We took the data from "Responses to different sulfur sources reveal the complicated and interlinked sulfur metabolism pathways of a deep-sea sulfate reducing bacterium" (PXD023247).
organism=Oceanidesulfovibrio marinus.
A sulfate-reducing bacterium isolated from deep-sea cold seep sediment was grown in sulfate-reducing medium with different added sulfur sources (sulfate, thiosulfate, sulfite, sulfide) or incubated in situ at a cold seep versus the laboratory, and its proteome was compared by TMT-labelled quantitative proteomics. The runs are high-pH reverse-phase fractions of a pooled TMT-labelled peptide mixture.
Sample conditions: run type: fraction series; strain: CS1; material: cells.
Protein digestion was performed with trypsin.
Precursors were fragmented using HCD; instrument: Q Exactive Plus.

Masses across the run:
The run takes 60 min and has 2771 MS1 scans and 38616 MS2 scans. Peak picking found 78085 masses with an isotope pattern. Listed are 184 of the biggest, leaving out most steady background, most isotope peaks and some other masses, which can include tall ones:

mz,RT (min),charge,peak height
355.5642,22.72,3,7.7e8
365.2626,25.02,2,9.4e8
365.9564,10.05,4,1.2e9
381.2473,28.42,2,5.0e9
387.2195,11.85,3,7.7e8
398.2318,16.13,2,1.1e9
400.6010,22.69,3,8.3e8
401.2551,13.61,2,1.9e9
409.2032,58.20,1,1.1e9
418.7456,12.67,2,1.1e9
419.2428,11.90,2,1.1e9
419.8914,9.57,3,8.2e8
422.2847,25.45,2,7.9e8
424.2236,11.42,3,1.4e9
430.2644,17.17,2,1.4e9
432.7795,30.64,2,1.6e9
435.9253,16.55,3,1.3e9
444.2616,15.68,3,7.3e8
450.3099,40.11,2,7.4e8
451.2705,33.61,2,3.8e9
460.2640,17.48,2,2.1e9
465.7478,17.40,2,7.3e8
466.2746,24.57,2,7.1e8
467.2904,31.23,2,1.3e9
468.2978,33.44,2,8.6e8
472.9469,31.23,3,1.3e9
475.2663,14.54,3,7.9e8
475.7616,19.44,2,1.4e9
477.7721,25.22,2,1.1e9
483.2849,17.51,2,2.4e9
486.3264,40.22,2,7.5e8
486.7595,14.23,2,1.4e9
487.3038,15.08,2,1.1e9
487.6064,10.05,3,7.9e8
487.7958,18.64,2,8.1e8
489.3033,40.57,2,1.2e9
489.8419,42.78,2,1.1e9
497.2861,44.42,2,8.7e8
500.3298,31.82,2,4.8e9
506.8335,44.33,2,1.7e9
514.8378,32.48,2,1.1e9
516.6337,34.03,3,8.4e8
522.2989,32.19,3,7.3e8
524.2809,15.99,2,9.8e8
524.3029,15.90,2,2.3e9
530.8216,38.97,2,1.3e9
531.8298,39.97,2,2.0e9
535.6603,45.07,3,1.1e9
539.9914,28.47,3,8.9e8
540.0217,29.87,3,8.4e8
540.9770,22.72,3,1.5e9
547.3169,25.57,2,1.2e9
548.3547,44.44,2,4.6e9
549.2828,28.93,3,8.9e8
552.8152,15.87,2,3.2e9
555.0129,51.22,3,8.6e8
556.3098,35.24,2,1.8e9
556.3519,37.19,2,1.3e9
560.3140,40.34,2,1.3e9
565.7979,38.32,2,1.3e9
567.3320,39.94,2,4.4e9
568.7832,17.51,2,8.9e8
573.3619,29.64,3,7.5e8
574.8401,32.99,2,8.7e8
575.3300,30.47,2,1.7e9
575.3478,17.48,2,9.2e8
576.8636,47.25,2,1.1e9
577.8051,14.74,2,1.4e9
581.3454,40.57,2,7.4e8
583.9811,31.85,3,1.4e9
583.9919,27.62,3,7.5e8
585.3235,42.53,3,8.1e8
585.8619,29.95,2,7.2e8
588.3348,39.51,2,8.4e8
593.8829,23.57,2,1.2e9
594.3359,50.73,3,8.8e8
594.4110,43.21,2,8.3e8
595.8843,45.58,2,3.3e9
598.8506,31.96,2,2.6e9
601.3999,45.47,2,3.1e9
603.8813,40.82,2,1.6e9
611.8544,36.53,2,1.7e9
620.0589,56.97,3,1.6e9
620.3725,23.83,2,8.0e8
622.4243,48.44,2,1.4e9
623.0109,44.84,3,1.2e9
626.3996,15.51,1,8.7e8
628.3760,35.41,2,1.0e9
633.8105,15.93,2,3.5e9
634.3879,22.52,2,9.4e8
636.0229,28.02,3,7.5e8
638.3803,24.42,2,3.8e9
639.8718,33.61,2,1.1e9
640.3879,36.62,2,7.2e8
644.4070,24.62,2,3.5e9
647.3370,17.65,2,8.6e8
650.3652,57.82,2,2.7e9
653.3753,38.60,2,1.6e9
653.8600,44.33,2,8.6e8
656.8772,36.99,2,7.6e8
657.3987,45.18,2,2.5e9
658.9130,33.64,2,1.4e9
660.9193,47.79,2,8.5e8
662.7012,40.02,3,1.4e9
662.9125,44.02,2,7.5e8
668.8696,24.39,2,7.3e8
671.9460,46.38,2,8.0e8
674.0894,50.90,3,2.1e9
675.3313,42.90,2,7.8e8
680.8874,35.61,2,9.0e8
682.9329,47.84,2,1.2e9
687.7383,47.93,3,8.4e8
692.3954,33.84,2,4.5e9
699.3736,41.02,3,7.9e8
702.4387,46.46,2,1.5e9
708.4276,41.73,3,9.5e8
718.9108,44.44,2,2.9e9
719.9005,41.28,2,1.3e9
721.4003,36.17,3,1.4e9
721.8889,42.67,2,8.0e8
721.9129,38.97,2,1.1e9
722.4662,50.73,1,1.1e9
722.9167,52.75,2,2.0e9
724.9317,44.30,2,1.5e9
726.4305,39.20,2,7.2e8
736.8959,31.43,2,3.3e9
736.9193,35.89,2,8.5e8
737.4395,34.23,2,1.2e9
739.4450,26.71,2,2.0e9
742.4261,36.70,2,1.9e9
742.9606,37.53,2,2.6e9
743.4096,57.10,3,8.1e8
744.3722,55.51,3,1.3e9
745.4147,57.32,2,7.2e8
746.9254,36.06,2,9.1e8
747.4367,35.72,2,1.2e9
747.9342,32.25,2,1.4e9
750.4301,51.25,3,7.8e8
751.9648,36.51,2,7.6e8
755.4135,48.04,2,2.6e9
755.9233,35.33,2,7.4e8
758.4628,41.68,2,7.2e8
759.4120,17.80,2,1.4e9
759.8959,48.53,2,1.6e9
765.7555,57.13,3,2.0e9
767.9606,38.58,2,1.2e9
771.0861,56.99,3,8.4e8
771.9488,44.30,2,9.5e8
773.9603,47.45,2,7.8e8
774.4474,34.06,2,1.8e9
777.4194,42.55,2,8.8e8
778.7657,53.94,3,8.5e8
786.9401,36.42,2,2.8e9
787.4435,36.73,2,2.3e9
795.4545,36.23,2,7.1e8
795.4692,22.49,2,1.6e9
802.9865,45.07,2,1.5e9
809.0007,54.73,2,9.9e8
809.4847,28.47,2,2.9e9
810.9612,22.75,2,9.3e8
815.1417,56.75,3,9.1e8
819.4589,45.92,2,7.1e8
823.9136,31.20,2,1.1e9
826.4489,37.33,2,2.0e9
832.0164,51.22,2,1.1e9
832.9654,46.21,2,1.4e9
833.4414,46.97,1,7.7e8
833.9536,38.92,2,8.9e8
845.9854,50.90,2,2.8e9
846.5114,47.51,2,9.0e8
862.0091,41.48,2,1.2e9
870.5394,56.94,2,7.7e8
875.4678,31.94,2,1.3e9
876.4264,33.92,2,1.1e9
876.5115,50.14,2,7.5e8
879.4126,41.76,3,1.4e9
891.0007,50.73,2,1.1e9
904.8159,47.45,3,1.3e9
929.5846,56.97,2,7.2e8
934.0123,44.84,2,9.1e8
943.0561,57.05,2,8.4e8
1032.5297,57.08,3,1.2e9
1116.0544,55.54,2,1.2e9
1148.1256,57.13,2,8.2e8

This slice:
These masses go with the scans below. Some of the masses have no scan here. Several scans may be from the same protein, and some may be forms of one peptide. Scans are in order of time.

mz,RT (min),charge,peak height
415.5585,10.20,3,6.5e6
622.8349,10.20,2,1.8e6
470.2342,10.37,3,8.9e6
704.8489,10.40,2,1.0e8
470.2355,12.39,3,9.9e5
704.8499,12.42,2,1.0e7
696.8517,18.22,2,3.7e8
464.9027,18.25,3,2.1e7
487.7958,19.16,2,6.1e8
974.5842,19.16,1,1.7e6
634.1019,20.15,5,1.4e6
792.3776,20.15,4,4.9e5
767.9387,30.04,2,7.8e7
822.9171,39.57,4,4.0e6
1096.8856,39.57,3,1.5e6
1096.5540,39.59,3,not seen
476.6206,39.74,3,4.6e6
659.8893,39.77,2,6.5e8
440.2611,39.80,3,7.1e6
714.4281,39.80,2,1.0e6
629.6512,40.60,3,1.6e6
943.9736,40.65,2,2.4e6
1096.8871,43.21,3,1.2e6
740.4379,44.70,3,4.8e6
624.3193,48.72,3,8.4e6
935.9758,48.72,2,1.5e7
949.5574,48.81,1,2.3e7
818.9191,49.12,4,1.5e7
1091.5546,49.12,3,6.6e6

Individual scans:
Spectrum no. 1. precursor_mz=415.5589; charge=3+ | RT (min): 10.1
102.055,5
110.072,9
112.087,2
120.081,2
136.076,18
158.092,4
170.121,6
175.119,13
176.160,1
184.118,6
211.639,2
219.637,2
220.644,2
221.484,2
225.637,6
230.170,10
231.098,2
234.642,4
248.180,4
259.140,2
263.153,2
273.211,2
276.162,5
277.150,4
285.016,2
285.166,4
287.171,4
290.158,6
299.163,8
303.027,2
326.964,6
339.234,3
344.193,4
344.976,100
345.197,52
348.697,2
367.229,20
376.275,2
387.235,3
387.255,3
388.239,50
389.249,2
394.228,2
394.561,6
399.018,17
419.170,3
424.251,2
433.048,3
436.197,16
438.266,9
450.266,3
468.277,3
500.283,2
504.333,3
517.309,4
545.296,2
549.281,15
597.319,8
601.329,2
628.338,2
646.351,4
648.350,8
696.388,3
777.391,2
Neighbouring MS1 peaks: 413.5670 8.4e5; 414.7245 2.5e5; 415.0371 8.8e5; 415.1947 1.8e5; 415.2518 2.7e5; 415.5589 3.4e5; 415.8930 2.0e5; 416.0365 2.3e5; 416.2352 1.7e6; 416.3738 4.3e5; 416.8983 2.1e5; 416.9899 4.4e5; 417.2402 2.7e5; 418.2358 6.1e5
Shortlist:
1. (+229.16)-HTEVIC(+57.02)TR (prob. 0.99)
From: Gamma-glutamyl phosphate reductase (proA, A0ABX6NCR7)
Peak annotations: y1 = 175.119 | y3 = 436.197 | y4 = 549.281 | y5 = 648.350 | y6 = 777.391 | b1 = 367.229 | b1++ = 184.118 | b2 = 468.277 | b2++ = 234.642 | b3 = 597.319 | b3++ = 299.163 | b4 = 696.388 | b4++ = 348.697 | y1-NH3 = 158.092 | y2-NH3 = 259.140 | y3-NH3 = 419.170 | b2-H2O = 450.266 | b2-H2O++ = 225.637 | b3-H2O++ = 290.158 | a1 = 339.234 | imm(E) = 102.055 | imm(H) = 110.072 | imm(R-NH3) = 112.087 | cleaved tag = 230.170

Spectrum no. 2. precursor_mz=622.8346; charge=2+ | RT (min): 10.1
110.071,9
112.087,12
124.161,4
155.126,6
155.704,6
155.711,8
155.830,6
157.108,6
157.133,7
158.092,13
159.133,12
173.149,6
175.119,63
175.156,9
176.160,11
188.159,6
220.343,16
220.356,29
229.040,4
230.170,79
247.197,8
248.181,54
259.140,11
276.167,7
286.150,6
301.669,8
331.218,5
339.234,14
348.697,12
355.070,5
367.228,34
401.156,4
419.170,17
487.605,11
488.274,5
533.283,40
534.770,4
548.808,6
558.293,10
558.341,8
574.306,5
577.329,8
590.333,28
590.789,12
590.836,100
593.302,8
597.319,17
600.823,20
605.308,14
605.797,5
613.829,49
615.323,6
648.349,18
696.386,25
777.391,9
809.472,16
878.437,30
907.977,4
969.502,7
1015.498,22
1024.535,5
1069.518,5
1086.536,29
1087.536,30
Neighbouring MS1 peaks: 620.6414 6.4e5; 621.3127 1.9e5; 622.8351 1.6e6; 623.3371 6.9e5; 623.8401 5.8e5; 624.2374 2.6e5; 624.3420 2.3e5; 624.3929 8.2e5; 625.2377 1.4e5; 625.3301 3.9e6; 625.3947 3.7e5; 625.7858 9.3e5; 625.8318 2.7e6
The same neutral mass as scan 1, at another charge and at about the same time. Shared peaks include that scan's b1, b3, b4, b4++, y1, y5 and y6.
Shortlist:
1. (+229.16)-HTEVIC(+57.02)TR (prob. 0.99)
From: Gamma-glutamyl phosphate reductase (proA, A0ABX6NCR7)
Peak annotations: y1 = 175.119 | y2 = 276.167 | y5 = 648.349 | y6 = 777.391 | y7 = 878.437 | b1 = 367.228 | b3 = 597.319 | b4 = 696.386 | b4++ = 348.697 | b5 = 809.472 | b6 = 969.502 | y1-H2O = 157.108 | y1-NH3 = 158.092 | y2-NH3 = 259.140 | y3-NH3 = 419.170 | a1 = 339.234 | p-H2O++ = 613.829 | imm(H) = 110.071 | imm(R-NH3) = 112.087 | cleaved tag = 230.170

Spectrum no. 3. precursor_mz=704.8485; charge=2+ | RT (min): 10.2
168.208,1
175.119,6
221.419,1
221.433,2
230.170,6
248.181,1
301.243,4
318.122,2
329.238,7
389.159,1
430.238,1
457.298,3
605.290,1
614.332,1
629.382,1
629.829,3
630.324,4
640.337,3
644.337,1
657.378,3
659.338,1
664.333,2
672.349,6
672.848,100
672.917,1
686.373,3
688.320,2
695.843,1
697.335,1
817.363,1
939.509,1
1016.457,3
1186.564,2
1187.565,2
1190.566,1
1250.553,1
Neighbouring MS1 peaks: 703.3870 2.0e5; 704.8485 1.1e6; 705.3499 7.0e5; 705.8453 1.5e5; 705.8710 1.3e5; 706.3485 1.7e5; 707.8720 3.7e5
Shortlist:
1. (+229.16)-VQAEM(+15.99)AQAC(+57.02)R (prob. 0.99)
From: Gamma-glutamyl phosphate reductase (proA, A0ABX6NCR7)
Peak annotations: y1 = 175.119 | y5 = 605.290 | b1 = 329.238 | b2 = 457.298 | b4 = 657.378 | y2-NH3 = 318.122 | y3-NH3 = 389.159 | y6-CH4SO = 688.320 | y7-CH4SO = 817.363 | y9-CH4SO = 1016.457 | b7-CH4SO = 939.509 | a1 = 301.243 | a4 = 629.382 | p-CH4SO++ = 672.848 | p-H2O++ = 695.843 | cleaved tag = 230.170

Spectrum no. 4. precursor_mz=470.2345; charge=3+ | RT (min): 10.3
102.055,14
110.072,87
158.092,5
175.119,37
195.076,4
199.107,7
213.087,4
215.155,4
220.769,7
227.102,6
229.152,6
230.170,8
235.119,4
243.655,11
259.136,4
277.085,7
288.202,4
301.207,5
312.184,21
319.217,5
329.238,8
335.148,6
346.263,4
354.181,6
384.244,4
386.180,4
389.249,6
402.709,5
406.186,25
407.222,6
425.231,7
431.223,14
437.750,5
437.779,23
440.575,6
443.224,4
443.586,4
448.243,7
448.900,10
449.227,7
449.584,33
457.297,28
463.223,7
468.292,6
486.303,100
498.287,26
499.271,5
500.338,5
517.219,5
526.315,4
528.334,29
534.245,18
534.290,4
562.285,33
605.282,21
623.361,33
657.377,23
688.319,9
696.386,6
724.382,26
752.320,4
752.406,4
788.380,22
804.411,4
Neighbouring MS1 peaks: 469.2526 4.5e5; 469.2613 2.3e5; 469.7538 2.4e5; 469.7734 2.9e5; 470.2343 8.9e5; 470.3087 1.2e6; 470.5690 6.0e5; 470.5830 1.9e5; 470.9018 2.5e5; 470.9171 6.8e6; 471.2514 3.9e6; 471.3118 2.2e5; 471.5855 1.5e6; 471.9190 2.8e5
Same neutral mass as scan 3, at another charge and at about the same time. Shared peaks include that scan's b1, b2, b4, y1 and y5.
Shortlist:
1. (+229.16)-VQAEM(+15.99)AQAC(+57.02)R (prob. 0.99)
From: Gamma-glutamyl phosphate reductase (proA, A0ABX6NCR7)
Peak annotations: y1 = 175.119 | y2 = 335.148 | y3 = 406.186 | y4 = 534.245 | y5 = 605.282 | y6 = 752.320 | b1 = 329.238 | b2 = 457.297 | b3 = 528.334 | b4 = 657.377 | b5 = 804.411 | y1-NH3 = 158.092 | y4-NH3 = 517.219 | y6-CH4SO = 688.319 | a3 = 500.338 | p-CH4SO+++ = 448.900 | imm(E) = 102.055 | cleaved tag = 230.170
Likely interfering peptide: (+229.16)-AM(+15.99)NPEHPTIR, 3+, precursor 470.92. Ions: y2 = 288.202 | y3 = 389.249 | b2 = 448.243 | y4 = 486.303 | b3 = 562.285 | y5 = 623.361 | y6 = 752.406 | b5 = 788.380

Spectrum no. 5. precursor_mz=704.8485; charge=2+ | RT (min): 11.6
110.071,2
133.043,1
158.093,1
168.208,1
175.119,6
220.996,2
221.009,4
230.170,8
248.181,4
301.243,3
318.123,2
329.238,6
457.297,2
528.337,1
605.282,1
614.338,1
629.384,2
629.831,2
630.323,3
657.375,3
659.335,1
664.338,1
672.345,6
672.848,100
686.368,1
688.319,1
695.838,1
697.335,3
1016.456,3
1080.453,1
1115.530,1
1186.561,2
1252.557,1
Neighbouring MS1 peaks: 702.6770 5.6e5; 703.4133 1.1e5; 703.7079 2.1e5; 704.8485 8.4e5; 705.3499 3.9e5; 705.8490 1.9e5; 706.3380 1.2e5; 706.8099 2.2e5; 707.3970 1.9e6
Same precursor as scan 3. Shared peaks include scan 3's b1, b2, b4, y1 and y5.
Shortlist:
1. (+229.16)-VQAEM(+15.99)AQAC(+57.02)R (prob. 0.99)
From: Gamma-glutamyl phosphate reductase (proA, A0ABX6NCR7)
Peak annotations: y1 = 175.119 | y5 = 605.282 | y9 = 1080.453 | b1 = 329.238 | b2 = 457.297 | b3 = 528.337 | b4 = 657.375 | y1-NH3 = 158.093 | y2-NH3 = 318.123 | y6-CH4SO = 688.319 | y9-CH4SO = 1016.456 | a1 = 301.243 | a4 = 629.384 | p-CH4SO++ = 672.848 | p-H2O++ = 695.838 | imm(C(cam)) = 133.043 | cleaved tag = 230.170

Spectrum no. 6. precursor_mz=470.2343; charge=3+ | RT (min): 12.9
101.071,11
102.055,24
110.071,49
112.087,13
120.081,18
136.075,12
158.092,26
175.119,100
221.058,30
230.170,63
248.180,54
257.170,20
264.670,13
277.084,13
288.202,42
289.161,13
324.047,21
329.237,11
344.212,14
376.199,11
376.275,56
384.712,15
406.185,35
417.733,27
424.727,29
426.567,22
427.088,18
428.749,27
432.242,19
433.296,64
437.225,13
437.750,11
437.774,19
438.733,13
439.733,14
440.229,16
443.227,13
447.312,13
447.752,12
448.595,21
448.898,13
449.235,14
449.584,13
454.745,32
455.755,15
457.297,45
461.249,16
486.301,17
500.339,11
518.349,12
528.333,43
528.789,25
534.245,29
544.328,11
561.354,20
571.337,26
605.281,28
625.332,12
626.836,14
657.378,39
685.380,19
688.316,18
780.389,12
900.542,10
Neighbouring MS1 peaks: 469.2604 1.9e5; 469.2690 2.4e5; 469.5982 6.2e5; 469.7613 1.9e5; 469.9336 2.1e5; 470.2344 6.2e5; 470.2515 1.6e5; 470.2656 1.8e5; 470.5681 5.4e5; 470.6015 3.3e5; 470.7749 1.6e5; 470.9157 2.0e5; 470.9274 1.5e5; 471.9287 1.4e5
The same precursor as scan 4, but 3 min later. The peaks in common include scan 4's b1, b2, b3, b4, y1, y3, y4 and y5.
Shortlist:
1. (+229.16)-VQAEM(+15.99)AQAC(+57.02)R (prob. 0.99)
From: Gamma-glutamyl phosphate reductase (proA, A0ABX6NCR7)
Peak annotations: y1 = 175.119 | y3 = 406.185 | y4 = 534.245 | y5 = 605.281 | b1 = 329.237 | b2 = 457.297 | b3 = 528.333 | b4 = 657.378 | y1-NH3 = 158.092 | y6-CH4SO = 688.316 | a3 = 500.339 | p-CH4SO+++ = 448.898 | imm(Q) = 101.071 | imm(E) = 102.055 | imm(R-NH3) = 112.087 | cleaved tag = 230.170 | p-CH4SO+++ M+1 = 449.235

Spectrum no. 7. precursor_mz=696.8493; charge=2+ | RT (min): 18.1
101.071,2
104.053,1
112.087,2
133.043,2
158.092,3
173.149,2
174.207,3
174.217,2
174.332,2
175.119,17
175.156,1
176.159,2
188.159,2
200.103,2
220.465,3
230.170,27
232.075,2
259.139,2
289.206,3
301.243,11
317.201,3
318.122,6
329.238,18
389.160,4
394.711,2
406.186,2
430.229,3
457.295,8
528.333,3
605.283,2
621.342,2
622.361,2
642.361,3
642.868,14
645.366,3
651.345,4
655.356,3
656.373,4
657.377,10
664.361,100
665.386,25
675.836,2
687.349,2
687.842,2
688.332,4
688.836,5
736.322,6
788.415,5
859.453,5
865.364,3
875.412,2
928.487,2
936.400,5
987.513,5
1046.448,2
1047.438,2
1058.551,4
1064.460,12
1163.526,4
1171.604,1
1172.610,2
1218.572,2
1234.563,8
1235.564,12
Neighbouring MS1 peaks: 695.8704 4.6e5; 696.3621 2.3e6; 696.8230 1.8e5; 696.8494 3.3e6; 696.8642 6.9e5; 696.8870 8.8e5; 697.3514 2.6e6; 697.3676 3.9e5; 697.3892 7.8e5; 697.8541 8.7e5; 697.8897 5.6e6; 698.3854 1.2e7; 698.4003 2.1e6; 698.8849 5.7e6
Compared with scan 6, this peptide measures about 16.00 Da lighter. The peaks in common include that scan's b1, b2, b3, b4, y1, y3 and y5.
Shortlist:
1. (+229.16)-VQAEMAQAC(+57.02)R (prob. 0.99)
From: Gamma-glutamyl phosphate reductase (proA, A0ABX6NCR7)
Peak annotations: y1 = 175.119 | y3 = 406.186 | y5 = 605.283 | y6 = 736.322 | y7 = 865.364 | y8 = 936.400 | y9 = 1064.460 | b1 = 329.238 | b2 = 457.295 | b3 = 528.333 | b4 = 657.377 | b5 = 788.415 | b6 = 859.453 | b7 = 987.513 | b8 = 1058.551 | b9 = 1218.572 | y1-NH3 = 158.092 | y2-NH3 = 318.122 | y3-NH3 = 389.160 | y9-H2O = 1046.448 | y9-NH3 = 1047.438 | a1 = 301.243 | p-H2O++ = 687.842 | p-NH3++ = 688.332 | imm(Q) = 101.071 | imm(M) = 104.053 | imm(R-NH3) = 112.087 | imm(C(cam)) = 133.043 | cleaved tag = 230.170 | p-NH3++ M+1 = 688.836

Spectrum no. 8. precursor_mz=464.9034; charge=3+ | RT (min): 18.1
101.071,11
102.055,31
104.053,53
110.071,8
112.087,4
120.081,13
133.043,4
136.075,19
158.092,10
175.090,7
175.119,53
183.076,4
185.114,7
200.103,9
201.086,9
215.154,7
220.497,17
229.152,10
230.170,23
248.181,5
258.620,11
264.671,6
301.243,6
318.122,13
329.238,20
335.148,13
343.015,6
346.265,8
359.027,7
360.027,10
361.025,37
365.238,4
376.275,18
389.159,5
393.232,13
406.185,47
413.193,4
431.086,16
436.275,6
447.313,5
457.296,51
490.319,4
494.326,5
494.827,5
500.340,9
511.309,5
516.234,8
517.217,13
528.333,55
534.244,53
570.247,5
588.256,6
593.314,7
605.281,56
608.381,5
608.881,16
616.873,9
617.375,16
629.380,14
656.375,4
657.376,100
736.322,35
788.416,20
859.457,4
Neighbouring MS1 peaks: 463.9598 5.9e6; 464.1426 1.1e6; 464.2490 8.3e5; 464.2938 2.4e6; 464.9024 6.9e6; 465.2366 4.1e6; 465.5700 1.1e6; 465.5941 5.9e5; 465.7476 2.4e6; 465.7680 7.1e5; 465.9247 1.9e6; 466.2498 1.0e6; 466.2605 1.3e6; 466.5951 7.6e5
The same neutral mass as scan 7, in a different charge state and at about the same time. Recurring here: that scan's b3, b4, b5, b6, y1, y3, y5 and y6.
Shortlist:
1. (+229.16)-VQAEMAQAC(+57.02)R (prob. 0.99)
From: Gamma-glutamyl phosphate reductase (proA, A0ABX6NCR7)
Peak annotations: y1 = 175.119 | y2 = 335.148 | y3 = 406.185 | y4 = 534.244 | y5 = 605.281 | y6 = 736.322 | b1 = 329.238 | b2 = 457.296 | b3 = 528.333 | b4 = 657.376 | b5 = 788.416 | b6 = 859.457 | y1-NH3 = 158.092 | y2-NH3 = 318.122 | y3-NH3 = 389.159 | y4-H2O = 516.234 | y4-NH3 = 517.217 | y5-NH3 = 588.256 | b3-NH3 = 511.309 | a1 = 301.243 | a3 = 500.340 | a4 = 629.380 | internal-AE-H2O = 183.076 | internal-QA = 200.103 | internal-AE = 201.086 | imm(Q) = 101.071 | imm(E) = 102.055 | imm(M) = 104.053 | imm(R-NH3) = 112.087 | imm(C(cam)) = 133.043 | cleaved tag = 230.170

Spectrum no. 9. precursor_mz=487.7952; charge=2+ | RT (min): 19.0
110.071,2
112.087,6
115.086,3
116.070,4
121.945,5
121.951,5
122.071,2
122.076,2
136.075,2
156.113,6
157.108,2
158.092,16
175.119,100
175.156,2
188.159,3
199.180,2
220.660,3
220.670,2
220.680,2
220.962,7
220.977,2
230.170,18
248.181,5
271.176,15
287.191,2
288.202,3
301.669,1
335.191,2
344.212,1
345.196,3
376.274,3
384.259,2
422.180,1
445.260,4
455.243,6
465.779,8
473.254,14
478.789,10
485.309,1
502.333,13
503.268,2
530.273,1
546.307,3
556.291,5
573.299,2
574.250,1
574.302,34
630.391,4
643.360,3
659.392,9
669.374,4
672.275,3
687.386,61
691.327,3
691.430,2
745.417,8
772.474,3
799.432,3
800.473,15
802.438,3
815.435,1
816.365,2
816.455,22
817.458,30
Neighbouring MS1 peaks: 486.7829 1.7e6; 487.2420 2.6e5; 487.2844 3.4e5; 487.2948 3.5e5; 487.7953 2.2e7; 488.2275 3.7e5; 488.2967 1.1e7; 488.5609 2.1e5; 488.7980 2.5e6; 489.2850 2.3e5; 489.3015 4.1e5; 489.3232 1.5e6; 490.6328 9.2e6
Shortlist:
1. (+229.16)-GGETLIR (prob. 0.85)
From: Gamma-glutamyl phosphate reductase (proA, A0ABX6NCR7)
Peak annotations: y1 = 175.119 | y2 = 288.202 | y4 = 502.333 | b1 = 287.191 | b2 = 344.212 | b3 = 473.254 | b4 = 574.302 | b5 = 687.386 | b6 = 800.473 | y1-H2O = 157.108 | y1-NH3 = 158.092 | y2-NH3 = 271.176 | y3-NH3 = 384.259 | y4-NH3 = 485.309 | b3-H2O = 455.243 | b4-H2O = 556.291 | b5-H2O = 669.374 | a3 = 445.260 | a4 = 546.307 | a5 = 659.392 | a6 = 772.474 | p-H2O++ = 478.789 | imm(R-NH3) = 112.087 | cleaved tag = 230.170

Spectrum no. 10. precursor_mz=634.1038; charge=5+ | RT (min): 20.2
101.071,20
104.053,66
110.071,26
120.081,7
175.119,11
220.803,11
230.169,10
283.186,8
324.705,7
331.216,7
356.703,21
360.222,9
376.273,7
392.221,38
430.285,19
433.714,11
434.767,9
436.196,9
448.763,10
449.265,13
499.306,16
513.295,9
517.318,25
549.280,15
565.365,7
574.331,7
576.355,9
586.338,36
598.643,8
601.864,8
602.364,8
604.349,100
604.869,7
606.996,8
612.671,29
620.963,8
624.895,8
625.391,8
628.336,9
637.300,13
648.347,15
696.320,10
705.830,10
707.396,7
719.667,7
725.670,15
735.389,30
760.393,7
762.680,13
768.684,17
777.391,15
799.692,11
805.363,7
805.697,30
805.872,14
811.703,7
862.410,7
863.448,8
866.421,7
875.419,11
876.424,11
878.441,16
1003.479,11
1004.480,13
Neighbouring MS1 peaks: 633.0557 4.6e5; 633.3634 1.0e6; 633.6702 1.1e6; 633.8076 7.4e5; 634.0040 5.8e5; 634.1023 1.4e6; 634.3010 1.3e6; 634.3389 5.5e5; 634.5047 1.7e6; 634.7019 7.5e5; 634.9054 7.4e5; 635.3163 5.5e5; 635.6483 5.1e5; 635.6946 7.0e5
Relative to scan 1, the neutral mass is about 1921.83 Da heavier. Recurring here: that scan's y1, y3, y4, y5 and y6.
Shortlist:
1. (+229.16)-TVSSMQEAQDHIAEHGSNHTEVIC(+57.02)TR (prob. 0.99)
From: Gamma-glutamyl phosphate reductase (proA, A0ABX6NCR7)
Peak annotations: y1 = 175.119 | y3 = 436.196 | y4 = 549.280 | y5 = 648.347 | y6 = 777.391 | y7 = 878.441 | y11++ = 637.300 | y12++ = 705.830 | y14++ = 805.872 | y15++ = 862.410 | y16+++ = 620.963 | y19+++ = 725.670 | y20+++ = 768.684 | b1 = 331.216 | b2 = 430.285 | b3 = 517.318 | b4 = 604.349 | b5 = 735.389 | b6 = 863.448 | b3-H2O = 499.306 | b4-H2O = 586.338 | a4 = 576.355 | a5 = 707.396 | imm(Q) = 101.071 | imm(M) = 104.053 | imm(H) = 110.071 | cleaved tag = 230.169
Likely interfering peptide: (+229.16)-VVHM(+15.99)ALQDDAAVQTR, 3+, precursor 633.67. Ions: b3 = 565.365 | y5 = 574.331 | y7 = 760.393 | y8 = 875.419 | y9 = 1003.479

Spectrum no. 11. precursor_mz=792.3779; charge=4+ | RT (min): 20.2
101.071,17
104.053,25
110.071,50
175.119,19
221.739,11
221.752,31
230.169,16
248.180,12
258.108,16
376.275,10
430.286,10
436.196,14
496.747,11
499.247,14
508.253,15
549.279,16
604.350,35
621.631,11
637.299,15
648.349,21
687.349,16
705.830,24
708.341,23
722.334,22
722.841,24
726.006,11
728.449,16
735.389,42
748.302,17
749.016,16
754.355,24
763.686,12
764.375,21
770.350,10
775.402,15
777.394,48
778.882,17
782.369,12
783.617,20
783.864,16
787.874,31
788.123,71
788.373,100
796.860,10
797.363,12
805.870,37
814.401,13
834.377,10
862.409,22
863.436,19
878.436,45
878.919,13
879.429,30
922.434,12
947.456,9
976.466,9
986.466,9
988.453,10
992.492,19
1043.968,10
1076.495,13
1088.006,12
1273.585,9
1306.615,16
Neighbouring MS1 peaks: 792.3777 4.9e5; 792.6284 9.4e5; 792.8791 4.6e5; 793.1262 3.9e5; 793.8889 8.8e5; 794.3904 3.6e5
The same neutral mass as scan 10, at another charge and at about the same time. Shared peaks include that scan's y4, y5, y6, y7, y11++, y12++, y14++ and y15++.
Shortlist:
1. (+229.16)-TVSSMQEAQDHIAEHGSNHTEVIC(+57.02)TR (prob. 0.99)
From: Gamma-glutamyl phosphate reductase (proA, A0ABX6NCR7)
Peak annotations: y1 = 175.119 | y3 = 436.196 | y4 = 549.279 | y5 = 648.349 | y6 = 777.394 | y7 = 878.436 | y8++ = 508.253 | y11 = 1273.585 | y11++ = 637.299 | y12++ = 705.830 | y13++ = 770.350 | y14++ = 805.870 | y15++ = 862.409 | y17++ = 988.453 | y19++ = 1088.006 | b2 = 430.286 | b4 = 604.350 | b5 = 735.389 | b6 = 863.436 | b7 = 992.492 | b10 = 1306.615 | b11++ = 722.334 | b12++ = 778.882 | b13++ = 814.401 | b14++ = 878.919 | b15++ = 947.456 | b18++ = 1076.495 | b19+++ = 763.686 | b20+++ = 797.363 | y8-H2O++ = 499.247 | y14-H2O++ = 796.860 | y16-NH3++ = 922.434 | y18-NH3++ = 1043.968 | p-H2O++++ = 787.874 | p-NH3++++ = 788.123 | internal-QE = 258.108 | imm(Q) = 101.071 | imm(M) = 104.053 | imm(H) = 110.071 | cleaved tag = 230.169 | b11++ M+1 = 722.841 | p-NH3++++ M+1 = 788.373

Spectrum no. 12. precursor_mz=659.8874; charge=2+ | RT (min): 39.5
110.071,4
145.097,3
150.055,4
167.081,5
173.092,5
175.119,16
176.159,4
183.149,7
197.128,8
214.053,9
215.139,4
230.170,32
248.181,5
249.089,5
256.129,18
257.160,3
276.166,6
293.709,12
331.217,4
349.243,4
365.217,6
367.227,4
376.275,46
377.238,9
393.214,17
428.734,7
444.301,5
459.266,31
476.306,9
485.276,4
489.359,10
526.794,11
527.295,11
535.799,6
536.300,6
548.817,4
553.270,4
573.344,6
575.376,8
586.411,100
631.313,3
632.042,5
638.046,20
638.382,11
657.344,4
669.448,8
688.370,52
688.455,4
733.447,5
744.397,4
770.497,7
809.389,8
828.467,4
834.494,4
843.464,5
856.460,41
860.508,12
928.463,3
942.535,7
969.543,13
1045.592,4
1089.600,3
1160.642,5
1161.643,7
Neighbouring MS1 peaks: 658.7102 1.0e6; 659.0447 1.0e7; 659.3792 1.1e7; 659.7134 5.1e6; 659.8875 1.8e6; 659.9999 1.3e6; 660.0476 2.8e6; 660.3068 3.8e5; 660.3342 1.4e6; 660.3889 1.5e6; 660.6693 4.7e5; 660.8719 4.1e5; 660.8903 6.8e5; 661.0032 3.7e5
Shortlist:
1. (+229.16)-FVVLGN(+0.98)GQVR (prob. 0.98)
From: Gamma-glutamyl phosphate reductase (proA, A0ABX6NCR7)
Peak annotations: y1 = 175.119 | y4 = 459.266 | y6 = 631.313 | y7 = 744.397 | y8 = 843.464 | y9 = 942.535 | b1 = 377.238 | b2 = 476.306 | b3 = 575.376 | b4 = 688.455 | b6 = 860.508 | b8 = 1045.592 | y2-NH3 = 257.160 | a1 = 349.243 | cleaved tag = 230.170

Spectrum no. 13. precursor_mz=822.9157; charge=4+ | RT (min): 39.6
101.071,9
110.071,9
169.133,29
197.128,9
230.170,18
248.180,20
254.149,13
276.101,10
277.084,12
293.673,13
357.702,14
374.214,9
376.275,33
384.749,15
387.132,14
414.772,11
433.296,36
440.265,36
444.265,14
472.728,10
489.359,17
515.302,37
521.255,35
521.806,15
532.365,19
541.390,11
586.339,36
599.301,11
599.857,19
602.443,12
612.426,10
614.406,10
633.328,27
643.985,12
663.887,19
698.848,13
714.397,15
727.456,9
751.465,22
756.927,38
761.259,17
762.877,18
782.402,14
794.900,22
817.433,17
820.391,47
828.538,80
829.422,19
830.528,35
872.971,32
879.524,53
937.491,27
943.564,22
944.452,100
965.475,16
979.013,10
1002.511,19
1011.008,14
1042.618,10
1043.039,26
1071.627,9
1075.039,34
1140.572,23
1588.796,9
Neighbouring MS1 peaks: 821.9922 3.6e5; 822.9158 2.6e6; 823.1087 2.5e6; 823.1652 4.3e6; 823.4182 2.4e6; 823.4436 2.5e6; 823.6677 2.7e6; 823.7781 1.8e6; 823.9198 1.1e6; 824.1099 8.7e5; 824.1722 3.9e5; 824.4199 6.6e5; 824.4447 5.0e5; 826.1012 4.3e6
Shortlist:
1. (+229.16)-DVAAQDDPVGAM(+15.99)ETMWQRPN(+0.98)GLQVGK(+229.16) (prob. 0.98)
From: Gamma-glutamyl phosphate reductase (proA, A0ABX6NCR7)
Peak annotations: y1 = 376.275 | y2 = 433.296 | y3 = 532.365 | y6 = 830.528 | y8++ = 521.806 | y9++ = 599.857 | y10++ = 663.887 | y11++ = 756.927 | y13++ = 872.971 | y14++ = 937.491 | y15++ = 1011.008 | y17++ = 1075.039 | y19+++ = 782.402 | b2 = 444.265 | b3 = 515.302 | b4 = 586.339 | b5 = 714.397 | b6 = 829.422 | b7 = 944.452 | b9 = 1140.572 | y15-CH4SO++ = 979.013 | y17-CH4SO++ = 1043.039 | internal-PV-CO = 169.133 | internal-PV = 197.128 | internal-PVG = 254.149 | internal-GAM(+15.99) = 276.101 | internal-M(+15.99)E = 277.084 | imm(Q) = 101.071 | cleaved tag = 230.170

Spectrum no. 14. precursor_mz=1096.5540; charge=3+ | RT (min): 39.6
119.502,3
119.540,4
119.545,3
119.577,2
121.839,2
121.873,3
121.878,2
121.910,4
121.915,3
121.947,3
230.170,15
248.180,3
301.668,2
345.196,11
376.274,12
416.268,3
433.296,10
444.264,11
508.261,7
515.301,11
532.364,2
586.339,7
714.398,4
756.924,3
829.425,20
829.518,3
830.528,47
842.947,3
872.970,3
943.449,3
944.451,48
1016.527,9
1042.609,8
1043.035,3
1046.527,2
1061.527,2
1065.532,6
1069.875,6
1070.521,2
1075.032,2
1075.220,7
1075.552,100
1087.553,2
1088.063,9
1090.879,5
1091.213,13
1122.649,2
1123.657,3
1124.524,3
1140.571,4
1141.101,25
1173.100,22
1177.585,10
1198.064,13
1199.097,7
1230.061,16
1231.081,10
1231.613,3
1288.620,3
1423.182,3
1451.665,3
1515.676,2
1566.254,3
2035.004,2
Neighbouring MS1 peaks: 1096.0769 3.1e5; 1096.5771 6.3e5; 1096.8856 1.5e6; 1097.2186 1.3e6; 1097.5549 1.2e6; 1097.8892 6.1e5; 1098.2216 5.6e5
Shortlist:
1. (+229.16)-DVAAQDDPVGAMETM(+15.99)WQRPNGLQVGK(+229.16) (prob. 0.45)
2. (+229.16)-DVAAQDDPVGAM(+15.99)ETMWQRPNGLQVGK(+229.16) (prob. 0.45)
From: Gamma-glutamyl phosphate reductase (proA, A0ABX6NCR7)
Peak annotations (top candidate): y1 = 376.274 | y2 = 433.296 | y3 = 532.364 | y6 = 830.528 | b1 = 345.196 | b2 = 444.264 | b3 = 515.301 | b4 = 586.339 | b5 = 714.398 | b6 = 829.425 | b7 = 944.451 | b9 = 1140.571 | y17-H2O++ = 1065.532 | a2 = 416.268 | p-CH4SO+++ = 1075.220 | p-NH3+++ = 1090.879 | cleaved tag = 230.170 | p-NH3+++ M+1 = 1091.213

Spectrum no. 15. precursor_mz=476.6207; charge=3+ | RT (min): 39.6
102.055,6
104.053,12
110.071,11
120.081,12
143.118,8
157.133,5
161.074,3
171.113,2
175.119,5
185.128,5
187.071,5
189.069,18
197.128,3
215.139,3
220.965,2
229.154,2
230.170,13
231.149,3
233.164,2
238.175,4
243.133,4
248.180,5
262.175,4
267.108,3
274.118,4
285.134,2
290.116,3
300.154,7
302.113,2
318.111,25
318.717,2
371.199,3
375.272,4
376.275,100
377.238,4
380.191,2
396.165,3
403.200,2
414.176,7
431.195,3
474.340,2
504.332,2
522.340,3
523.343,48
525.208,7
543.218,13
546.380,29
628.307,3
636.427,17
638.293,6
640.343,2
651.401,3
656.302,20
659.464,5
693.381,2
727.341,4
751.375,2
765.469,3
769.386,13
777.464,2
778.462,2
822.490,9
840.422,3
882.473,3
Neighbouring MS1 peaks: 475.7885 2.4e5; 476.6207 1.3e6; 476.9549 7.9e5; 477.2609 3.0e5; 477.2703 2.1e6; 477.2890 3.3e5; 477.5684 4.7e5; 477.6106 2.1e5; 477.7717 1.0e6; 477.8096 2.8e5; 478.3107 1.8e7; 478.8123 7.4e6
Shortlist:
1. EFHELILAVK(+229.16) (prob. 0.99)
From: Gamma-glutamyl phosphate reductase (proA, A0ABX6NCR7)
Peak annotations: y1 = 376.275 | y2++ = 238.175 | y3 = 546.380 | y4 = 659.464 | b3 = 414.176 | b4 = 543.218 | b5 = 656.302 | b6 = 769.386 | b7 = 882.473 | b3-H2O = 396.165 | b4-H2O = 525.208 | b5-H2O = 638.293 | b6-H2O = 751.375 | a1 = 102.055 | a5 = 628.307 | internal-AV-CO = 143.118 | internal-LA-CO = 157.133 | internal-AV = 171.113 | internal-LA = 185.128 | internal-EL-CO = 215.139 | internal-EL = 243.133 | internal-HE = 267.108 | internal-FH = 285.134 | internal-HEL = 380.191 | imm(H) = 110.071 | imm(F) = 120.081 | cleaved tag = 230.170

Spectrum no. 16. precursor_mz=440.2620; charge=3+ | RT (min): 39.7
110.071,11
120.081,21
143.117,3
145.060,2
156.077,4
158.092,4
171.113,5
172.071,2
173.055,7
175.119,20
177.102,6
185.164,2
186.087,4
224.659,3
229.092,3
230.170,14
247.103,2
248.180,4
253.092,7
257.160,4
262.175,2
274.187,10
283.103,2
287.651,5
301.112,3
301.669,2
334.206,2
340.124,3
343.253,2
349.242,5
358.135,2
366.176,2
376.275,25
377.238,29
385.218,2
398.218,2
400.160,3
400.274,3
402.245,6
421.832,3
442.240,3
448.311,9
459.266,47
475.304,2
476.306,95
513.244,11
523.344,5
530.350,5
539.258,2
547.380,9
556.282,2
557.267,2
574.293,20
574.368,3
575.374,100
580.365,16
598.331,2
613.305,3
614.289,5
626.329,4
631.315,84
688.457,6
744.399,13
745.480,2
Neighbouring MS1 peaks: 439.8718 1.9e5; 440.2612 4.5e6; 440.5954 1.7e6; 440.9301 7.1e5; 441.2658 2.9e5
The same neutral mass as scan 12, at another charge and at about the same time. Recurring here: scan 12's b1, b2, b3, b4, y1, y4, y6 and y7.
Shortlist:
1. (+229.16)-FVVLGN(+0.98)GQVR (prob. 0.99)
From: Gamma-glutamyl phosphate reductase (proA, A0ABX6NCR7)
Peak annotations: y1 = 175.119 | y2 = 274.187 | y3 = 402.245 | y4 = 459.266 | y5 = 574.293 | y5++ = 287.651 | y6 = 631.315 | y7 = 744.399 | b1 = 377.238 | b2 = 476.306 | b3 = 575.374 | b4 = 688.457 | b5 = 745.480 | y1-NH3 = 158.092 | y2-NH3 = 257.160 | y3-NH3 = 385.218 | y4-NH3 = 442.240 | y5-NH3 = 557.267 | y6-NH3 = 614.289 | a1 = 349.242 | a2 = 448.311 | a3 = 547.380 | internal-LG-CO = 143.117 | internal-GN(+0.98)-CO = 145.060 | internal-LG = 171.113 | internal-GN(+0.98) = 173.055 | internal-GQ = 186.087 | internal-N(+0.98)GQ = 301.112 | internal-GN(+0.98)GQ = 358.135 | imm(F) = 120.081 | cleaved tag = 230.170

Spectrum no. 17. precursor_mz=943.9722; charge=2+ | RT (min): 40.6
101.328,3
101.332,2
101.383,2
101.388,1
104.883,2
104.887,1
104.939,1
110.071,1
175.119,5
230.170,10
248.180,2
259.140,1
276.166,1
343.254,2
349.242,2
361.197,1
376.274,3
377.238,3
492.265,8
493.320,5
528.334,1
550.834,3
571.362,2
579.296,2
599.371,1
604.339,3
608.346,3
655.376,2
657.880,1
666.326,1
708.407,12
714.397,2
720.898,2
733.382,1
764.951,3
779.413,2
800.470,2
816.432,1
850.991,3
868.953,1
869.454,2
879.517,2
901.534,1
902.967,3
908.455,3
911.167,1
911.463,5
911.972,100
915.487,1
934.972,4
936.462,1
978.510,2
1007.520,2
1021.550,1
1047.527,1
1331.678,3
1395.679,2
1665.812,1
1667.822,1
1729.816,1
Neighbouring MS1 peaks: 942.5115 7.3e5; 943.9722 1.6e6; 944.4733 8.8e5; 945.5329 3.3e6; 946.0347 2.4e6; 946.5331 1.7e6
Shortlist:
1. (+229.16)-FDSSLEVM(+15.99)ELAGSTR (prob. 0.99)
From: YbaK/EbsC family protein (E8L03_10105, A0ABX6NF61)
Peak annotations: y1 = 175.119 | y2 = 276.166 | y6 = 604.339 | y7 = 733.382 | y13 = 1395.679 | b1 = 377.238 | b2 = 492.265 | b3 = 579.296 | b4 = 666.326 | b5 = 779.413 | b6 = 908.455 | b7 = 1007.520 | y2-NH3 = 259.140 | y9-CH4SO = 915.487 | y13-CH4SO = 1331.678 | a1 = 349.242 | p-CH4SO++ = 911.972 | p-H2O++ = 934.972 | cleaved tag = 230.170

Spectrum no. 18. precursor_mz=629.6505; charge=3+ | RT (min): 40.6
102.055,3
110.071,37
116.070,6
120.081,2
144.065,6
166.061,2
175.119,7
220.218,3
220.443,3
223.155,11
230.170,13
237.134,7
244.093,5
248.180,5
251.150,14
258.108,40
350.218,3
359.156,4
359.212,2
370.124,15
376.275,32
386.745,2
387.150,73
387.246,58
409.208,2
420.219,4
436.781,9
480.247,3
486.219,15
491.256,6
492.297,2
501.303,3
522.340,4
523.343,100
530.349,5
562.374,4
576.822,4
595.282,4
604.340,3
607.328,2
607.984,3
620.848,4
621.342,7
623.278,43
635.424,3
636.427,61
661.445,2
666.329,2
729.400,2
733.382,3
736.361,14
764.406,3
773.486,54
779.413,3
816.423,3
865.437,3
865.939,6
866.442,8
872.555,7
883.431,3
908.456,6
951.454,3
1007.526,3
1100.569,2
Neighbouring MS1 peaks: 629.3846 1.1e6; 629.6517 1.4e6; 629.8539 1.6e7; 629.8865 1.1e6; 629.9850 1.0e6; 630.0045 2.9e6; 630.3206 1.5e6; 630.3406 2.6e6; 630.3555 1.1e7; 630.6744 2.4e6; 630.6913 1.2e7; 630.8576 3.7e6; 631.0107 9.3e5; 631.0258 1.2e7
Same neutral mass as scan 17, at another charge and at about the same time. Recurring here: that scan's b4, b5, b6, b7, y1, y6 and y7.
Shortlist:
1. (+229.16)-FDSSLEVM(+15.99)ELAGSTR (prob. 0.90)
From: YbaK/EbsC family protein (E8L03_10105, A0ABX6NF61)
Peak annotations: y1 = 175.119 | y4 = 420.219 | y5 = 491.256 | y6 = 604.340 | y7 = 733.382 | b4 = 666.329 | b5 = 779.413 | b6 = 908.456 | b7 = 1007.526 | y8-CH4SO = 816.423 | imm(E) = 102.055 | imm(F) = 120.081 | cleaved tag = 230.170

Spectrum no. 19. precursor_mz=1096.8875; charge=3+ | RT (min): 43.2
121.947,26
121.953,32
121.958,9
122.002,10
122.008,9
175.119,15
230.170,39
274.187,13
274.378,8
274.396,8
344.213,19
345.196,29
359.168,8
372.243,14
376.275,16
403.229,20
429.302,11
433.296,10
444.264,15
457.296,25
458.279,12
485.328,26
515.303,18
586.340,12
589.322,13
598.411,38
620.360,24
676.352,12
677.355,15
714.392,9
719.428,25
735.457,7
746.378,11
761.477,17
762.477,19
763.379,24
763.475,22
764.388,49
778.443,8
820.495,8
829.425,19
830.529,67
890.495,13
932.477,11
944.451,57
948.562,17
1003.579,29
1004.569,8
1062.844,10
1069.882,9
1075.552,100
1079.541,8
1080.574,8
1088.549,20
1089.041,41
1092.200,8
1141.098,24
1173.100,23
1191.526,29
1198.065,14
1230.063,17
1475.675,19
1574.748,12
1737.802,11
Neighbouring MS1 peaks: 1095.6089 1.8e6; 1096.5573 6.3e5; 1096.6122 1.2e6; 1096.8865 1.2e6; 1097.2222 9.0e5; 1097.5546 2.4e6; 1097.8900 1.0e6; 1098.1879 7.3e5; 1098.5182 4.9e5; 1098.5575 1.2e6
Shortlist:
1. (+229.16)-DVAAQDDPVGAM(+15.99)ETMWQRPN(+0.98)GLQVGK(+229.16) (prob. 0.45)
2. (+229.16)-DVAAQDDPVGAMETM(+15.99)WQRPN(+0.98)GLQVGK(+229.16) (prob. 0.40)
From: Gamma-glutamyl phosphate reductase (proA, A0ABX6NCR7)
Peak annotations (top candidate): y1 = 376.275 | y2 = 433.296 | y6 = 830.529 | y19++ = 1173.100 | b1 = 345.196 | b2 = 444.264 | b3 = 515.303 | b4 = 586.340 | b5 = 714.392 | b6 = 829.425 | b7 = 944.451 | b20++ = 1230.063 | y19-CH4SO++ = 1141.098 | p-CH4SO+++ = 1075.552 | cleaved tag = 230.170

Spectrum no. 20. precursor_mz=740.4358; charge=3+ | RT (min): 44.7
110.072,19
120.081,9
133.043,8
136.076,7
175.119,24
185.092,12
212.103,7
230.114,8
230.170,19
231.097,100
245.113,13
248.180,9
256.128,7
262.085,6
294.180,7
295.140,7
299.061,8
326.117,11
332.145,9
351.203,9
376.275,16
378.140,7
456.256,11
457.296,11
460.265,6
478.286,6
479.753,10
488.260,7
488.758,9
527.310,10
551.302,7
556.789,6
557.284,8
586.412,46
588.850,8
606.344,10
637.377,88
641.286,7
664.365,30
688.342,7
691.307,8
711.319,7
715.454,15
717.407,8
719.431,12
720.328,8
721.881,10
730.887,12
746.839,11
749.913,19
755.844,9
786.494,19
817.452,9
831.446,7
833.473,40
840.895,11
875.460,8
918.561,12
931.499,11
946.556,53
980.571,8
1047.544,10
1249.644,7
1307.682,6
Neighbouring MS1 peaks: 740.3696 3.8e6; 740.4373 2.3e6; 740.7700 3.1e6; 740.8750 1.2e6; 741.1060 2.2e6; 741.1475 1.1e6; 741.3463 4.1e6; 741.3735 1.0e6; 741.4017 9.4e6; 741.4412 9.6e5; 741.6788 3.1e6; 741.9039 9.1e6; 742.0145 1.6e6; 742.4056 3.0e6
Shortlist:
1. (+229.16)-TGFAIGGIPPVGHAEPLK(+229.16) (prob. 0.99)
From: YbaK/EbsC family protein (E8L03_10105, A0ABX6NF61)
Peak annotations: y1 = 376.275 | y3 = 586.412 | y4 = 715.454 | y5 = 786.494 | y7 = 980.571 | y9++ = 588.850 | y10++ = 637.377 | b4 = 606.344 | b5 = 719.431 | b7 = 833.473 | b8 = 946.556 | b13++ = 717.407 | b15++ = 817.452 | a8 = 918.561 | internal-PPV = 294.180 | internal-PPVG = 351.203 | internal-PPVGH = 488.260 | imm(H) = 110.072 | imm(F) = 120.081 | cleaved tag = 230.170

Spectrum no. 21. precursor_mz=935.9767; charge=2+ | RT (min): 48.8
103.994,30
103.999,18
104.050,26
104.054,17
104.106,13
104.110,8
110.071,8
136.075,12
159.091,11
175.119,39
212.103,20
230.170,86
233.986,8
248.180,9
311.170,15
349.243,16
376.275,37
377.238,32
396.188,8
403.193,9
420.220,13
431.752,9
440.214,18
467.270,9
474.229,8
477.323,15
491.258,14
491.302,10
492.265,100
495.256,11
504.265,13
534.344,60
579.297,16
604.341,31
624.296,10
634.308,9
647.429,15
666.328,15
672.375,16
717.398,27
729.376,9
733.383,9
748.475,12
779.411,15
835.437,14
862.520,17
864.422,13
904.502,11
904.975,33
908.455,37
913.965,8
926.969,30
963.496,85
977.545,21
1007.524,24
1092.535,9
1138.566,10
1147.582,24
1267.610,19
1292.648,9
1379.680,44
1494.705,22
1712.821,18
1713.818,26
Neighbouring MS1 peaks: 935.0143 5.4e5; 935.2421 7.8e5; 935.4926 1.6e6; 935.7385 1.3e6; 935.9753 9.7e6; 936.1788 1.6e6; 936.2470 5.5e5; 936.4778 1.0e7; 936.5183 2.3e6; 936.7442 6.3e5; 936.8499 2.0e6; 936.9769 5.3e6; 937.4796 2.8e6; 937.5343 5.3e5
Against scan 18, the neutral mass is about 15.99 Da lighter. The peaks in common include that scan's b5, b6, b7, y1, y4, y5, y6 and y7.
Shortlist:
1. (+229.16)-FDSSLEVMELAGSTR (prob. 0.99)
From: YbaK/EbsC family protein (E8L03_10105, A0ABX6NF61)
Peak annotations: y1 = 175.119 | y4 = 420.220 | y5 = 491.258 | y6 = 604.341 | y7 = 733.383 | y8 = 864.422 | y9 = 963.496 | y10 = 1092.535 | y12 = 1292.648 | y13 = 1379.680 | y14 = 1494.705 | b1 = 377.238 | b2 = 492.265 | b3 = 579.297 | b4 = 666.328 | b5 = 779.411 | b6 = 908.455 | b7 = 1007.524 | b8 = 1138.566 | b9 = 1267.610 | y4-NH3 = 403.193 | y5-NH3 = 474.229 | a1 = 349.243 | p-H2O++ = 926.969 | imm(M) = 104.054 | cleaved tag = 230.170

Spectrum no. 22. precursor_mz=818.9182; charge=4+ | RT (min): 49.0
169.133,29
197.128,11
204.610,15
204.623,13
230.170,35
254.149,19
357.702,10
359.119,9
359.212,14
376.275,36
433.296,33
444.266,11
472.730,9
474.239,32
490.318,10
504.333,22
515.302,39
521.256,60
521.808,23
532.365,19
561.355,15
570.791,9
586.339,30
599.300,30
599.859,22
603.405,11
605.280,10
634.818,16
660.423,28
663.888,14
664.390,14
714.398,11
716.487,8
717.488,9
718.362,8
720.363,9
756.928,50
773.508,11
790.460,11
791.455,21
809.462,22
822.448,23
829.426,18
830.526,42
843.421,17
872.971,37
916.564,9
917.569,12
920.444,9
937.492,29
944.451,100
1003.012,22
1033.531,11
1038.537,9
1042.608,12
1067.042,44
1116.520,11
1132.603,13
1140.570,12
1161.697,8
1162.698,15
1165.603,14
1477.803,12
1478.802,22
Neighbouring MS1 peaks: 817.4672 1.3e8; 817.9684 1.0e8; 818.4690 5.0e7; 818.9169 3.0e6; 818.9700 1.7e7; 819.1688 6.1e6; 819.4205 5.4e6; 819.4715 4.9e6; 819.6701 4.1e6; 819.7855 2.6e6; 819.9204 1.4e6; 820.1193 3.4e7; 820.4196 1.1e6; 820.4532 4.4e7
Against scan 13, this peptide measures about 15.99 Da lighter. The peaks in common include scan 13's y3, y6, y8++, y9++, y10++, y11++, y13++ and y14++. Shifted by that mass, divided by the ion's charge: that scan's y15++ to 1003.012, y17++ to 1067.042.
Shortlist:
1. (+229.16)-DVAAQDDPVGAMETMWQRPN(+0.98)GLQVGK(+229.16) (prob. 0.98)
From: Gamma-glutamyl phosphate reductase (proA, A0ABX6NCR7)
Peak annotations: y1 = 376.275 | y2 = 433.296 | y3 = 532.365 | y4 = 660.423 | y5 = 773.508 | y6 = 830.526 | y8 = 1042.608 | y8++ = 521.808 | y9++ = 599.859 | y10++ = 663.888 | y11++ = 756.928 | y12++ = 822.448 | y13++ = 872.971 | y14++ = 937.492 | y15++ = 1003.012 | y16++ = 1038.537 | y17++ = 1067.042 | b2 = 444.266 | b3 = 515.302 | b4 = 586.339 | b5 = 714.398 | b6 = 829.426 | b7 = 944.451 | b9 = 1140.570 | internal-PV-CO = 169.133 | internal-PV = 197.128 | internal-PVG = 254.149 | internal-QDD = 359.119 | cleaved tag = 230.170 | y10++ M+1 = 664.390

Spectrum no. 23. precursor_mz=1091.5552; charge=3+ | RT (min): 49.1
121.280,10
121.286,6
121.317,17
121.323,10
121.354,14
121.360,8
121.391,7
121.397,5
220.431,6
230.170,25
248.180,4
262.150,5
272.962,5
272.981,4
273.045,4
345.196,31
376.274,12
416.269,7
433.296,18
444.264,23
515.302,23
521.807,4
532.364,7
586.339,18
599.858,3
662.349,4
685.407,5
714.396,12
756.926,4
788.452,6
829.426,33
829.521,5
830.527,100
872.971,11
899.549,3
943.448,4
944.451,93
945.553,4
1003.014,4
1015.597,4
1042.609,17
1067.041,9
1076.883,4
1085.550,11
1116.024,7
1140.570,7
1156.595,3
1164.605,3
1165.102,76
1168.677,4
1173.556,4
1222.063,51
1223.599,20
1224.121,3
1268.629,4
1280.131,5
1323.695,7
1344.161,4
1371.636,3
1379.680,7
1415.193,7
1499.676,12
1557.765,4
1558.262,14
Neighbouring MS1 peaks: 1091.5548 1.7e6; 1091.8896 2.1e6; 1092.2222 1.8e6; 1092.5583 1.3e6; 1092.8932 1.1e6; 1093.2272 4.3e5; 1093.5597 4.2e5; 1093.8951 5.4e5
Same neutral mass as scan 22, in a different charge state and at about the same time. The peaks in common include that scan's y6, y8, y8++, y9++, y11++, y13++, y15++ and y17++.
Shortlist:
1. (+229.16)-DVAAQDDPVGAMETMWQRPN(+0.98)GLQVGK(+229.16) (prob. 0.99)
From: Gamma-glutamyl phosphate reductase (proA, A0ABX6NCR7)
Peak annotations: y1 = 376.274 | y2 = 433.296 | y3 = 532.364 | y6 = 830.527 | y7 = 945.553 | y8 = 1042.609 | y8++ = 521.807 | y9++ = 599.858 | y11++ = 756.926 | y13++ = 872.971 | y15++ = 1003.014 | y17++ = 1067.041 | y19++ = 1165.102 | y21++ = 1280.131 | y22++ = 1344.161 | y23++ = 1379.680 | y24++ = 1415.193 | b1 = 345.196 | b2 = 444.264 | b3 = 515.302 | b4 = 586.339 | b5 = 714.396 | b6 = 829.426 | b7 = 944.451 | b9 = 1140.570 | b11 = 1268.629 | b18++ = 1116.024 | b20++ = 1222.063 | y19-NH3++ = 1156.595 | a2 = 416.269 | p-H2O+++ = 1085.550 | cleaved tag = 230.170

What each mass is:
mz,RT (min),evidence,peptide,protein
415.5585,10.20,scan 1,(+229.16)-HTEVIC(+57.02)TR,proA
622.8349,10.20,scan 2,(+229.16)-HTEVIC(+57.02)TR,proA
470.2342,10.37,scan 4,(+229.16)-VQAEM(+15.99)AQAC(+57.02)R,proA
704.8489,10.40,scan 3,(+229.16)-VQAEM(+15.99)AQAC(+57.02)R,proA
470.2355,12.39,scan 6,(+229.16)-VQAEM(+15.99)AQAC(+57.02)R,proA
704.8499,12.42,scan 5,(+229.16)-VQAEM(+15.99)AQAC(+57.02)R,proA
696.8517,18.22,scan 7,(+229.16)-VQAEMAQAC(+57.02)R,proA
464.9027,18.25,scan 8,(+229.16)-VQAEMAQAC(+57.02)R,proA
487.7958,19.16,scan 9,(+229.16)-GGETLIR,proA
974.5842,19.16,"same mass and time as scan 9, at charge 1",(+229.16)-GGETLIR,proA
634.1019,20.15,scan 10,(+229.16)-TVSSMQEAQDHIAEHGSNHTEVIC(+57.02)TR,proA
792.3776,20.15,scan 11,(+229.16)-TVSSMQEAQDHIAEHGSNHTEVIC(+57.02)TR,proA
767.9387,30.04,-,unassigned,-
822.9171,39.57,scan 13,(+229.16)-DVAAQDDPVGAM(+15.99)ETMWQRPN(+0.98)GLQVGK(+229.16),proA
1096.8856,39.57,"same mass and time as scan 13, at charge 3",(+229.16)-DVAAQDDPVGAM(+15.99)ETMWQRPN(+0.98)GLQVGK(+229.16),proA
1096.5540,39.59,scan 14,(+229.16)-DVAAQDDPVGAMETM(+15.99)WQRPNGLQVGK(+229.16) (site uncertain),proA
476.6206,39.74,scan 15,EFHELILAVK(+229.16),proA
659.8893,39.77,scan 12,(+229.16)-FVVLGN(+0.98)GQVR,proA
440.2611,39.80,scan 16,(+229.16)-FVVLGN(+0.98)GQVR,proA
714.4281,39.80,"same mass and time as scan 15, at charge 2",EFHELILAVK(+229.16),proA
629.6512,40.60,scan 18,(+229.16)-FDSSLEVM(+15.99)ELAGSTR,YbaK/EbsC family protein (A0ABX6NF61)
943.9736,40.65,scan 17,(+229.16)-FDSSLEVM(+15.99)ELAGSTR,YbaK/EbsC family protein (A0ABX6NF61)
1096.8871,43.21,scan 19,(+229.16)-DVAAQDDPVGAM(+15.99)ETMWQRPN(+0.98)GLQVGK(+229.16) (site uncertain),proA
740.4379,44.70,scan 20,(+229.16)-TGFAIGGIPPVGHAEPLK(+229.16),YbaK/EbsC family protein (A0ABX6NF61)
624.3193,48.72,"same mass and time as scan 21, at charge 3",(+229.16)-FDSSLEVMELAGSTR,YbaK/EbsC family protein (A0ABX6NF61)
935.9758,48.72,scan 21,(+229.16)-FDSSLEVMELAGSTR,YbaK/EbsC family protein (A0ABX6NF61)
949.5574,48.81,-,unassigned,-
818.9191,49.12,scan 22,(+229.16)-DVAAQDDPVGAMETMWQRPN(+0.98)GLQVGK(+229.16),proA
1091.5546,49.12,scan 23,(+229.16)-DVAAQDDPVGAMETMWQRPN(+0.98)GLQVGK(+229.16),proA

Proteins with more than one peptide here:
- Scans 1, 2, 3, 4, 5, 6, 7, 8, 9, 10, 11, 12, 13, 14, 15, 16, 19, 22 and 23: 7 peptides of Gamma-glutamyl phosphate reductase (proA, A0ABX6NCR7). These scans cover residues 80-115, 209-215, 317-352 and 412-421 of its 422 residues.
- Scans 17, 18, 20 and 21: 2 peptides of YbaK/EbsC family protein (E8L03_10105, A0ABX6NF61). These scans cover residues 19-33 and 99-116 of its 162 residues.